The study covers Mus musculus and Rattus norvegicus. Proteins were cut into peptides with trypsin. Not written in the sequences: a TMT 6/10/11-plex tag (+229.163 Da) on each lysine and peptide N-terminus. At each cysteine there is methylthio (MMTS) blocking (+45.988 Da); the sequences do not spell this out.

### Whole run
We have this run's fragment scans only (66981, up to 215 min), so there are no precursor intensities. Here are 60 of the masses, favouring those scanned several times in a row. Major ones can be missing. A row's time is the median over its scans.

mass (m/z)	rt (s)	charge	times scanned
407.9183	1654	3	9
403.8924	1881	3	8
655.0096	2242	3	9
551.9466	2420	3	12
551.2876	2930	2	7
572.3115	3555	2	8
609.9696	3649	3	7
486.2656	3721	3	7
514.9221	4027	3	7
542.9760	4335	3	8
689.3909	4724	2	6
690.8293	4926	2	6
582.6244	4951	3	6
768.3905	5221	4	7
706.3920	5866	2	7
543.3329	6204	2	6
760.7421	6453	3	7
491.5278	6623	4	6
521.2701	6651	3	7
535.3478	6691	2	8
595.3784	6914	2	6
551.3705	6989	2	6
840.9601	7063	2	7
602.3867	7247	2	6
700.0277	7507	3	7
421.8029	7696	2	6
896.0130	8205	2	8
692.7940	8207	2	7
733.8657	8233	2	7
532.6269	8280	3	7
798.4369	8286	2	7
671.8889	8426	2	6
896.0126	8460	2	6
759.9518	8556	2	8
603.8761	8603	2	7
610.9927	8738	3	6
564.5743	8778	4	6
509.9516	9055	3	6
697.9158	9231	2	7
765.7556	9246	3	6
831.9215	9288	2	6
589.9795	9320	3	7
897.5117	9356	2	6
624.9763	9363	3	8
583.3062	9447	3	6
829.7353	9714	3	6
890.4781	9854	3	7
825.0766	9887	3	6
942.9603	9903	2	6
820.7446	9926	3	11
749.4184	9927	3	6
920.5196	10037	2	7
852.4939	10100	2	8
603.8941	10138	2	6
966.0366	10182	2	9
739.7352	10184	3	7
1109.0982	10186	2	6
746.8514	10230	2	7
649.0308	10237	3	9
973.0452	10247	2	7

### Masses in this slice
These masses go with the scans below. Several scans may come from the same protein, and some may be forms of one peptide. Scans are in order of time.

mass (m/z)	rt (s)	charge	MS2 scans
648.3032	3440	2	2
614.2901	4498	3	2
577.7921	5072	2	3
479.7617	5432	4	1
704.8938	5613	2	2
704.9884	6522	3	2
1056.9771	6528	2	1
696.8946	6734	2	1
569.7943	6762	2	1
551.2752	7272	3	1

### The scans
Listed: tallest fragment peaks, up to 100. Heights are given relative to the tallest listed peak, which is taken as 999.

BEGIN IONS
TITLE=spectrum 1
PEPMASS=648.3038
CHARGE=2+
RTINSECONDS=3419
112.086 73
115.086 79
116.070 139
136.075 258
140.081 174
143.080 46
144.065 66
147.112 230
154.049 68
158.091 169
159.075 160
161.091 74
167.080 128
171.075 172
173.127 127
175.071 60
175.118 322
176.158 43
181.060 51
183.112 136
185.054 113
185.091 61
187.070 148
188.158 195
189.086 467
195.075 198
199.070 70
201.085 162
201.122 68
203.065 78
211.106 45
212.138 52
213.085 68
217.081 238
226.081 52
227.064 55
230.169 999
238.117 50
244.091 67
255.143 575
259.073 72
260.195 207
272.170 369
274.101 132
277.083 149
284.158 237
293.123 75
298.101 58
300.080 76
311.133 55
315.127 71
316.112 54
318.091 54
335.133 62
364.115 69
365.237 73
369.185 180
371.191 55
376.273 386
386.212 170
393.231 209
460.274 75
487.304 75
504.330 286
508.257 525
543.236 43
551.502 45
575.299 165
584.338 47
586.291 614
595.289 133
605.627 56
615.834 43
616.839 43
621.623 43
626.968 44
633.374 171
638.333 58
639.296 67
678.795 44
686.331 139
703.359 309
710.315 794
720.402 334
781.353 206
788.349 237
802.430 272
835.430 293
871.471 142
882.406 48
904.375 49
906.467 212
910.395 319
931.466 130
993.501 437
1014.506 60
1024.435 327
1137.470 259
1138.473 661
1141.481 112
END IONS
Assigned peaks:
112.09	immonium R-NH3
136.08	immonium Y
158.09	y1-NH3
175.12	y1
230.17	whole tag
255.14	y2-NH3
272.17	y2
274.10	int(SDA)
298.10	int(DAE-H2O)
300.08	int(DSD-H2O)
315.13	int(AEN)
316.11	int(DAE)
318.09	int(DSD)
365.24	a1
369.19	y3-NH3
386.21	y3
393.23	b1
508.26	b2
586.29	y5
595.29	b3
639.30	prec-H2O^2
710.32	b4
781.35	b5
788.35	y7
910.40	b6
1024.44	b7
Peptide call: YDSDAENPR (very high, 99%)
Source protein: Class I histocompatibility antigen, Non-RT1.A alpha-1 chain (RT1-Aw2, P15978, Rattus norvegicus)

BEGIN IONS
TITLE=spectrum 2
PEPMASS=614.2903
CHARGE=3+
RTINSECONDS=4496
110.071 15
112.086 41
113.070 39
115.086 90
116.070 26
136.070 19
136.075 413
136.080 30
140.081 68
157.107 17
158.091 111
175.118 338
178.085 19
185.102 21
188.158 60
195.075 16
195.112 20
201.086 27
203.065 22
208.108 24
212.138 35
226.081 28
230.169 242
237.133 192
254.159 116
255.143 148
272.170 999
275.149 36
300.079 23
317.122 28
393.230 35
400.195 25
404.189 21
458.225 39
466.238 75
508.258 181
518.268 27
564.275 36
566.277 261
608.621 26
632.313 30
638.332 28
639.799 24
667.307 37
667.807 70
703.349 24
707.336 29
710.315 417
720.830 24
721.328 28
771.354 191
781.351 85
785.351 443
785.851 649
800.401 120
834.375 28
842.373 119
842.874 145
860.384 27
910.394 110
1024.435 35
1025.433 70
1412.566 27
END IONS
Against scan 1, this peptide measures about 545.26 Da heavier. Shared peaks include that scan's b1, b2, b4, b5, b6, b7, y1 and y2.
Assigned peaks:
112.09	immonium R-NH3
136.08	immonium Y
157.11	y1-H2O
158.09	y1-NH3
175.12	y1
201.09	int(AE)
203.07	int(DS)
230.17	whole tag
254.16	y2-H2O
255.14	y2-NH3
272.17	y2
393.23	b1
466.24	y7^2
508.26	b2
564.28	y4
566.28	y9^2
667.31	y11^2
703.35	y5-NH3
710.32	b4
720.83	b10^2
721.33	b10^2 M+1
781.35	b5
785.35	b11^2
785.85	b11^2 M+1
800.40	y6-NH3
910.39	b6
1024.44	b7
Peptide call: YDSDAENPRYEPR (very high, 99%)
Source protein: Class I histocompatibility antigen, Non-RT1.A alpha-1 chain (RT1-Aw2, P15978, Rattus norvegicus)

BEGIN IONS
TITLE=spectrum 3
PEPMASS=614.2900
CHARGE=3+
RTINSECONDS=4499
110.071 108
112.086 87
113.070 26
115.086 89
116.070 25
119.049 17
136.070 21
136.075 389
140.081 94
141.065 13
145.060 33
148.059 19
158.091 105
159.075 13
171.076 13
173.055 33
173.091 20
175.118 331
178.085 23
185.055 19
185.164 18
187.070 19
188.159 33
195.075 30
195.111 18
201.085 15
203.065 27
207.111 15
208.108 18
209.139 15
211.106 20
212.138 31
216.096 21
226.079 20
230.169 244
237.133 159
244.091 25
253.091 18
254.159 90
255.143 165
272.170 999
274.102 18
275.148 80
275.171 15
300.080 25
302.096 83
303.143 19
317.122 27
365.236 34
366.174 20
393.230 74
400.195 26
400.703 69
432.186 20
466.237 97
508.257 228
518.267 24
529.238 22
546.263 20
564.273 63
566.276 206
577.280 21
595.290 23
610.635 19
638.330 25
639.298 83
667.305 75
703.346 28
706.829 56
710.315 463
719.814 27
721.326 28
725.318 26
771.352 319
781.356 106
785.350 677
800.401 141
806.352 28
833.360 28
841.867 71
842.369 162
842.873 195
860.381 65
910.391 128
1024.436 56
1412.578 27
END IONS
Same precursor as scan 2 and at about the same time. Recurring here: that scan's b7, b11^2, y1, y2, y4, y7^2, y9^2 and y11^2.
Assigned peaks:
112.09	immonium R-NH3
136.08	immonium Y
158.09	y1-NH3
159.08	int(DA-CO)
173.09	int(AE-CO)
175.12	y1
185.06	int(DS-H2O)
187.07	int(DA)
201.09	int(AE)
203.07	int(DS)
216.10	int(EN-CO)
226.08	int(EN-H2O)
230.17	whole tag
244.09	int(EN)
254.16	y2-H2O
255.14	y2-NH3
272.17	y2
274.10	int(SDA)
365.24	a1
393.23	b1
400.70	y6-NH3^2
466.24	y7^2
508.26	b2
546.26	y4-H2O
564.27	y4
566.28	y9^2
577.28	b3-H2O
595.29	b3
639.30	b9^2
667.31	y11^2
703.35	y5-NH3
710.32	b4
781.36	b5
785.35	b11^2
800.40	y6-NH3
910.39	b6
1024.44	b7
Peptide call: YDSDAENPRYEPR (very high, 99%)
Source protein: Class I histocompatibility antigen, Non-RT1.A alpha-1 chain (RT1-Aw2, P15978, Rattus norvegicus)

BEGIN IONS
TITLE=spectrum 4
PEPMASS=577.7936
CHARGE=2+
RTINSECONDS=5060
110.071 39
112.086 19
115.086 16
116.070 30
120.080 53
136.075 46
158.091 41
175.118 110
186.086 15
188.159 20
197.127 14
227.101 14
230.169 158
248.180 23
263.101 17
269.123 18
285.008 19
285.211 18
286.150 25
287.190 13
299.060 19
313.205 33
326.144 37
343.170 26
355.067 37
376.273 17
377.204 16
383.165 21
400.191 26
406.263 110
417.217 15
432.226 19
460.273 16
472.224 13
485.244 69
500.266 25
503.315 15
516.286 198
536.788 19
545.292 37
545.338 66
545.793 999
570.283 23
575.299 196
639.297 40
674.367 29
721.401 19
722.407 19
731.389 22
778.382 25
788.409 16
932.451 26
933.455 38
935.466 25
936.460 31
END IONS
Assigned peaks:
112.09	immonium R-NH3
120.08	immonium F
158.09	y1-NH3
175.12	y1
230.17	whole tag
286.15	y2-NH3
343.17	y3-NH3
377.20	b1
400.19	y4-NH3
417.22	y4
460.27	b2-CH4SO
516.29	y5
545.79	prec-CH4SO^2
575.30	b3-CH4SO
639.30	b3
674.37	b4-CH4SO
731.39	b5-CH4SO
778.38	y7
788.41	b6-CH4SO
Peptide call: M(ox)FDVGGQR (very high, 99%)
Source protein: Guanine nucleotide-binding protein G(s) subunit alpha isoforms short (Gnas, P63095, Rattus norvegicus) (or a close relative)

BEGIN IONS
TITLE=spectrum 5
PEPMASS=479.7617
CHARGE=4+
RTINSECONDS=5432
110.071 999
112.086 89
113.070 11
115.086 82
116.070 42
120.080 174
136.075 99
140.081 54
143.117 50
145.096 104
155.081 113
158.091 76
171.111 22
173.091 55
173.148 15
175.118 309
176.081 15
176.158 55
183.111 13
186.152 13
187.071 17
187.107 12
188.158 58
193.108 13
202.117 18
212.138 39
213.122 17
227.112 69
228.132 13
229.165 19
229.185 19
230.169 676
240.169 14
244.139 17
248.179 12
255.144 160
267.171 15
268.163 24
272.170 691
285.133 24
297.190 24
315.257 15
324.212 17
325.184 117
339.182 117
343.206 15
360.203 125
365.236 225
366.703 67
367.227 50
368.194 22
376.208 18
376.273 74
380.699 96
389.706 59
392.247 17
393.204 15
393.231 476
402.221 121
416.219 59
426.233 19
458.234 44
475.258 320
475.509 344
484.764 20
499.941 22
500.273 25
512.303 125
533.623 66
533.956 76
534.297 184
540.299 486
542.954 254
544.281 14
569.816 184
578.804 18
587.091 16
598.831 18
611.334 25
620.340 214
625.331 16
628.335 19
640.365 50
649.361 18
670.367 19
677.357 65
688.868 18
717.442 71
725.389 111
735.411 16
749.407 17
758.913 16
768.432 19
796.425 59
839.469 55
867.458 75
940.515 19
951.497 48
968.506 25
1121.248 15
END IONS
Assigned peaks:
110.07	immonium H
112.09	immonium R-NH3
120.08	immonium F
136.08	immonium Y
143.12	int(AV-CO)
145.10	int(TA-CO)
155.08	int(PG)
158.09	y1-NH3
171.11	int(AV)
173.09	int(TA)
175.12	y1
187.07	int(GE)
187.11	int(VS)
228.13	int(GLG)
230.17	whole tag
244.14	int(SR)
255.14	y2-NH3
268.16	int(PGL)
272.17	y2
285.13	int(FH)
325.18	int(PGLG)
339.18	b3^2
343.21	int(VSR)
365.24	a1
380.70	b4-H2O^2
389.71	b4^2
393.23	b1
416.22	b5-H2O^2
458.23	y4
475.26	prec-H2O^4
475.51	prec-NH3^4
484.76	y9^2
512.30	a2
534.30	y10^2
540.30	b2
569.82	y11^2
611.33	y12-H2O^2
620.34	y12^2
628.34	y6
649.36	a3
677.36	b3
688.87	y13^2
725.39	y7
749.41	b12-H2O^2
951.50	y9-NH3
Peptide call: YFHTAVSRPGLGEPR (very high, 99%)
Source protein: Class I histocompatibility antigen, Non-RT1.A alpha-1 chain (RT1-Aw2, P15978, Rattus norvegicus)

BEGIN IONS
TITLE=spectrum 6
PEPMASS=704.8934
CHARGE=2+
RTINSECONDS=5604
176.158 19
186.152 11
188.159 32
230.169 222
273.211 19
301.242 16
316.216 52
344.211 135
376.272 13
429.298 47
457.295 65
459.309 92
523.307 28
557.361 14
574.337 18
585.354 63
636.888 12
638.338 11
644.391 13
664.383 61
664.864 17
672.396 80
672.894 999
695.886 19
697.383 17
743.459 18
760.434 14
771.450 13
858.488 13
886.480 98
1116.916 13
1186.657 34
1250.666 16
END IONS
Assigned peaks:
230.17	whole tag
316.22	a1
344.21	b1
376.27	y1
429.30	a2
457.30	b2
459.31	y2-CH4SO
523.31	y2
557.36	a3
574.34	y3-CH4SO
585.35	b3
638.34	y3
672.89	prec-CH4SO^2
695.89	prec-H2O^2
743.46	a5
760.43	y5-CH4SO
771.45	b5
858.49	a6
886.48	b6
Peptide call: NLQSVDM(ox)K (very high, 99%)
Source protein: CD44 antigen (Cd44, P26051, Rattus norvegicus)

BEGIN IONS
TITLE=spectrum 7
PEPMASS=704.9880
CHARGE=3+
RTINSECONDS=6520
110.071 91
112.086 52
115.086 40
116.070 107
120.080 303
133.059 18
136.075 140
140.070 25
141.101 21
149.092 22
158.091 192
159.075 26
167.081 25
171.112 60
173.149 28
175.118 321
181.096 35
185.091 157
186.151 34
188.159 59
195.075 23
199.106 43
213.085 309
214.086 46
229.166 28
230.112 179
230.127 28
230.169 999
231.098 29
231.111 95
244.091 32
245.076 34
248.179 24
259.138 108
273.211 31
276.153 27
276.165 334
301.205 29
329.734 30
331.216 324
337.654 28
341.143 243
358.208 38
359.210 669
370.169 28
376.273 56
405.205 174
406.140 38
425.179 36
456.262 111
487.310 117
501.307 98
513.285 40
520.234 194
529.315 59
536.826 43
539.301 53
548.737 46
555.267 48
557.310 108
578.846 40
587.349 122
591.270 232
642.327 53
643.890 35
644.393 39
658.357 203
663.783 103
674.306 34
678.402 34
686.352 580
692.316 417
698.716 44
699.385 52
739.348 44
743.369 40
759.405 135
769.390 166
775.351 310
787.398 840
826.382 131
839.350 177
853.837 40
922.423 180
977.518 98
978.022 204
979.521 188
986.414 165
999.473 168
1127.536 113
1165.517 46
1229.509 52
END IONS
Assigned peaks:
112.09	immonium R-NH3
120.08	immonium F
158.09	y1-NH3
171.11	int(PT-CO)
175.12	y1
181.10	int(PT-H2O)
185.09	int(PD-CO)
199.11	int(PT)
213.09	int(PD)
230.17	whole tag
231.10	int(TE)
244.09	int(DQ)
245.08	int(DE)
259.14	y2-NH3
276.17	y2
331.22	a1
337.65	y6-H2O^2
341.14	int(PDQ)
359.21	b1
405.21	y3
456.26	b2
520.23	y4
529.32	a3
539.30	b3-H2O
548.74	y9-H2O^2
557.31	b3
591.27	y5
658.36	a4
663.78	y11^2
674.31	y6-H2O
686.35	b4
692.32	y6
759.41	a5
769.39	b5-H2O
775.35	y7-CH4SO
787.40	b5
839.35	y7
922.42	y8-CH4SO
986.41	y8
999.47	b7
1127.54	b8
1229.51	y10
Peptide call: EPTETPDQFM(ox)TADETR (very high, 99%)
Source protein: CD44 antigen (Cd44, P26051, Rattus norvegicus)

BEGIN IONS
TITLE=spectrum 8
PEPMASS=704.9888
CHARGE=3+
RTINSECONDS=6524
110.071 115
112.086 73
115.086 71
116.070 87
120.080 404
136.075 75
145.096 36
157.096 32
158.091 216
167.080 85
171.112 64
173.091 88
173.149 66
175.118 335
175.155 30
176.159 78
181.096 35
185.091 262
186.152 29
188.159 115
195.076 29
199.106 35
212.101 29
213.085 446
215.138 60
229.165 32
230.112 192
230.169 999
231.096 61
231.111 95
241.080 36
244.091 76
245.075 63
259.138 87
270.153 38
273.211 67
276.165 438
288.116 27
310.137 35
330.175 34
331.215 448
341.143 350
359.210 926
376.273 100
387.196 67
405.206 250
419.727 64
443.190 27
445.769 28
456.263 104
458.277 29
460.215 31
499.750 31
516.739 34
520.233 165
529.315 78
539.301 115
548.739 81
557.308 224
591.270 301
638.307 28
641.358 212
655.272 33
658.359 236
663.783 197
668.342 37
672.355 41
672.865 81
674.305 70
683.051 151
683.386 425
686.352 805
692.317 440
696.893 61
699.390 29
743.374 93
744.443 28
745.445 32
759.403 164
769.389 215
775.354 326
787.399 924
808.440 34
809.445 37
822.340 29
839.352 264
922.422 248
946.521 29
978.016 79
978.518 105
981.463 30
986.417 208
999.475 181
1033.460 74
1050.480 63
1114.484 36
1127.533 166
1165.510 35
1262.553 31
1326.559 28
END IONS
Same precursor as scan 7 and at about the same time. The peaks in common include scan 7's y2, y3, y4, y5, y6, y7, y8 and y11^2.
Assigned peaks:
112.09	immonium R-NH3
120.08	immonium F
145.10	int(TA-CO)
158.09	y1-NH3
171.11	int(PT-CO)
173.09	int(TA)
175.12	y1
181.10	int(PT-H2O)
185.09	int(PD-CO)
199.11	int(PT)
213.09	int(PD)
230.17	whole tag
231.10	int(TE)
244.09	int(DQ)
245.08	int(DE)
259.14	y2-NH3
276.17	y2
288.12	int(TAD)
331.22	a1
341.14	int(PDQ)
359.21	b1
387.20	y3-H2O
405.21	y3
456.26	b2
520.23	y4
529.32	a3
539.30	b3-H2O
548.74	y9-H2O^2
557.31	b3
591.27	y5
655.27	y11-NH3^2
658.36	a4
663.78	y11^2
668.34	b4-H2O
674.31	y6-H2O
686.35	b4
692.32	y6
759.40	a5
769.39	b5-H2O
775.35	y7-CH4SO
787.40	b5
839.35	y7
922.42	y8-CH4SO
981.46	b7-H2O
986.42	y8
999.48	b7
1050.48	y9-CH4SO
1114.48	y9
1127.53	b8
1165.51	y10-CH4SO
1262.55	y11-CH4SO
1326.56	y11
Peptide call: EPTETPDQFM(ox)TADETR (very high, 99%)
Source protein: CD44 antigen (Cd44, P26051, Rattus norvegicus)

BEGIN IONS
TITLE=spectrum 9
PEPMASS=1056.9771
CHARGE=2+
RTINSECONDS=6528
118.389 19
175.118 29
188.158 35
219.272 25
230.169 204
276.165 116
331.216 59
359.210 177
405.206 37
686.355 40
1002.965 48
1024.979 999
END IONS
The same neutral mass as scan 7, at another charge and at about the same time. Shared peaks include scan 7's b1, b4, y1, y2 and y3.
Assigned peaks:
175.12	y1
230.17	whole tag
276.17	y2
331.22	a1
359.21	b1
405.21	y3
686.36	b4
1024.98	prec-CH4SO^2
Peptide call: EPTETPDQFM(ox)TADETR (high, 90%)
Source protein: CD44 antigen (Cd44, P26051, Rattus norvegicus)

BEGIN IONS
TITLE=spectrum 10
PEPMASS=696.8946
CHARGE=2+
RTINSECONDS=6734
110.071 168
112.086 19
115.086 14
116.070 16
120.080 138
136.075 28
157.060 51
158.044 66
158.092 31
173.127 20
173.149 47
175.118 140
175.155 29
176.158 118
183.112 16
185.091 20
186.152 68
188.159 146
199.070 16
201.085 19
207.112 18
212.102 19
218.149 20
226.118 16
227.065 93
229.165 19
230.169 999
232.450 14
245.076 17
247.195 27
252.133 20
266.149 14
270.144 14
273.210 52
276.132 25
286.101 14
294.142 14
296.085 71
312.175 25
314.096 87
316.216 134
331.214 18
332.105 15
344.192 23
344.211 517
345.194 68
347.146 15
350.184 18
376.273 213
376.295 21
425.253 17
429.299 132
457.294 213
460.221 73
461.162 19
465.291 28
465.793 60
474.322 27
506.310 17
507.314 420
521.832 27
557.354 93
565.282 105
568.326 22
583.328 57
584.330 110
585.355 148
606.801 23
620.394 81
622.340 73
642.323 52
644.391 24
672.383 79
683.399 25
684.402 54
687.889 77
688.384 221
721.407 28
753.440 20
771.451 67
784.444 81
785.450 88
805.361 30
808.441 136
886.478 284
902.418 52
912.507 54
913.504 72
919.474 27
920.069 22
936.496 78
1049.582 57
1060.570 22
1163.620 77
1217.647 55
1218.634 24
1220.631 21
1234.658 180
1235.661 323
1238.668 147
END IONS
Relative to scan 6, the neutral mass is about 16.00 Da lighter. The peaks in common include scan 6's b1, b2, b3, b5, b6 and y1. Shifted by that mass: that scan's y2 to 507.31, y3 to 622.34.
Assigned peaks:
230.17	whole tag
316.22	a1
344.21	b1
376.27	y1
429.30	a2
457.29	b2
507.31	y2
557.35	a3
568.33	b3-NH3
585.36	b3
622.34	y3
644.39	a4
672.38	b4
687.89	prec-H2O^2
688.38	prec-NH3^2
721.41	y4
753.44	b5-H2O
771.45	b5
808.44	y5
886.48	b6
919.47	y6-NH3
936.50	y6
1049.58	y7
Peptide call: NLQSVDMK (very high, 99%)
Source protein: CD44 antigen (Cd44, P26051, Rattus norvegicus)

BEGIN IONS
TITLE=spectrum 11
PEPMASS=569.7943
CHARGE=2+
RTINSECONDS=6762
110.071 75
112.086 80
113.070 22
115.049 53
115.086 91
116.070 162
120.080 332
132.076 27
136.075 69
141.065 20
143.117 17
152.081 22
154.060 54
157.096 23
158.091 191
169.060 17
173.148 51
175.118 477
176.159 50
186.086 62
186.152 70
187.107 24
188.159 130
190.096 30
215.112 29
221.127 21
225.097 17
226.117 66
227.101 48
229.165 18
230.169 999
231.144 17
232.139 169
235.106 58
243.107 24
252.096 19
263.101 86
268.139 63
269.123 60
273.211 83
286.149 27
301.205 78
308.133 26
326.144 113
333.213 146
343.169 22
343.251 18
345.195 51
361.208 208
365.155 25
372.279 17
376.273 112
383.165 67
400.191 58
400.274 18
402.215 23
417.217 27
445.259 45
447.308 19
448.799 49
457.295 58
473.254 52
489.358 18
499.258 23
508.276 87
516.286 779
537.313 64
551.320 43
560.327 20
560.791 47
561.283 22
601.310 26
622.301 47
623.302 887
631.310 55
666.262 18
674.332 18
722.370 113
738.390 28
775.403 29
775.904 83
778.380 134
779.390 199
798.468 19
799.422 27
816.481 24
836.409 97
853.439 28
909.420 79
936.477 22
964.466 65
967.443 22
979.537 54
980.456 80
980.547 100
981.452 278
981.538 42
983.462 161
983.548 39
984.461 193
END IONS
Compared with scan 4, this peptide measures about 16.00 Da lighter. Shared peaks include scan 4's y1, y4, y5 and y7. Shifted by that mass: scan 4's b1 to 361.21, b3 to 623.30.
Assigned peaks:
112.09	immonium R-NH3
115.05	int(GG)
120.08	immonium F
157.10	int(VG)
158.09	y1-NH3
175.12	y1
186.09	int(GQ)
230.17	whole tag
235.11	int(FD-CO)
243.11	int(GGQ)
263.10	int(FD)
286.15	y2-NH3
333.21	a1
343.17	y3-NH3
361.21	b1
400.19	y4-NH3
417.22	y4
499.26	y5-NH3
508.28	b2
516.29	y5
560.79	prec-H2O^2
561.28	prec-NH3^2
623.30	b3
631.31	y6
722.37	b4
778.38	y7
779.39	b5
836.41	b6
936.48	a7
964.47	b7
Peptide call: MFDVGGQR (very high, 99%)
Source protein: Guanine nucleotide-binding protein G(s) subunit alpha isoforms short (Gnas, P63095, Rattus norvegicus) (or a close relative)

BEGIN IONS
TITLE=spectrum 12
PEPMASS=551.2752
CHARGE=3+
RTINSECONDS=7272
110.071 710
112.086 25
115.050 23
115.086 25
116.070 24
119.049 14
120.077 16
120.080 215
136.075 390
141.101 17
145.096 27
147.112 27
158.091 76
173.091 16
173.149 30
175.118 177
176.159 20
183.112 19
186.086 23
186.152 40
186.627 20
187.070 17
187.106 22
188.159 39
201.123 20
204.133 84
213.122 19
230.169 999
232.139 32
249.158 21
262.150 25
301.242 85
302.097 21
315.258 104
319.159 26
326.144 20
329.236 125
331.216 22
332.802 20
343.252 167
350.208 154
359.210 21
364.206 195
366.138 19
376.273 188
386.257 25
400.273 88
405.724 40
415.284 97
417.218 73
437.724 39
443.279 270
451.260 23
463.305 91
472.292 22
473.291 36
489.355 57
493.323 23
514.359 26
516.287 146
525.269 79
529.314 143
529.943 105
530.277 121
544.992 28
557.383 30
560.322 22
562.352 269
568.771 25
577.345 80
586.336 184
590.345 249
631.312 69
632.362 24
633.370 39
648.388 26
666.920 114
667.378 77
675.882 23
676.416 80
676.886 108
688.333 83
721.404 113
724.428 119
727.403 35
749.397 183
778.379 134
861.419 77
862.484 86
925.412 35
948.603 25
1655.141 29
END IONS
Relative to scan 4, this peptide measures about 497.23 Da heavier. Recurring here: scan 4's y1, y4, y5 and y7.
Assigned peaks:
110.07	immonium H
112.09	immonium R-NH3
120.08	immonium F
158.09	y1-NH3
175.12	y1
230.17	whole tag
301.24	a1
329.24	b1
364.21	b4^2
415.28	a2
417.22	y4
437.72	b5^2
443.28	b2
516.29	y5
529.94	prec-CH4SO^3
530.28	prec-CH4SO^3 M+1
562.35	a3
568.77	b7^2
590.35	b3
631.31	y6
727.40	b4
778.38	y7
861.42	y8-CH4SO
925.41	y8
Peptide call: VNFHM(ox)FDVGGQR (very high, 99%)
Source protein: Guanine nucleotide-binding protein G(s) subunit alpha isoforms short (Gnas, P63095, Rattus norvegicus) (or a close relative)

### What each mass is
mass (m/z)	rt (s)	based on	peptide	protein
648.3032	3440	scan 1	YDSDAENPR	RT1-Aw2
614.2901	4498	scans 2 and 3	YDSDAENPRYEPR	RT1-Aw2
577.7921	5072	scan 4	M(ox)FDVGGQR	Gnas (or a close relative)
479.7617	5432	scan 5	YFHTAVSRPGLGEPR	RT1-Aw2
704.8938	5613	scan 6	NLQSVDM(ox)K	Cd44
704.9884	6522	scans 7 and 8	EPTETPDQFM(ox)TADETR	Cd44
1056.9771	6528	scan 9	EPTETPDQFM(ox)TADETR	Cd44
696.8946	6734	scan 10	NLQSVDMK	Cd44
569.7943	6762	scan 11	MFDVGGQR	Gnas (or a close relative)
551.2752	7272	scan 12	VNFHM(ox)FDVGGQR	Gnas (or a close relative)

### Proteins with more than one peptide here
- Scans 1, 2, 3 and 5: 3 peptides of Class I histocompatibility antigen, Non-RT1.A alpha-1 chain (RT1-Aw2, P15978, Rattus norvegicus). These scans cover residues 31-45 and 60-72 of its 319 residues.
- Scans 4, 11 and 12: 2 peptides of Guanine nucleotide-binding protein G(s) subunit alpha isoforms short (Gnas, P63095, Rattus norvegicus). These scans cover residues 217-228 of its 394 residues. Each could also come from a close relative.
- Scans 6, 7, 8, 9 and 10: 2 peptides of CD44 antigen (Cd44, P26051, Rattus norvegicus). These scans cover residues 477-500 of its 503 residues.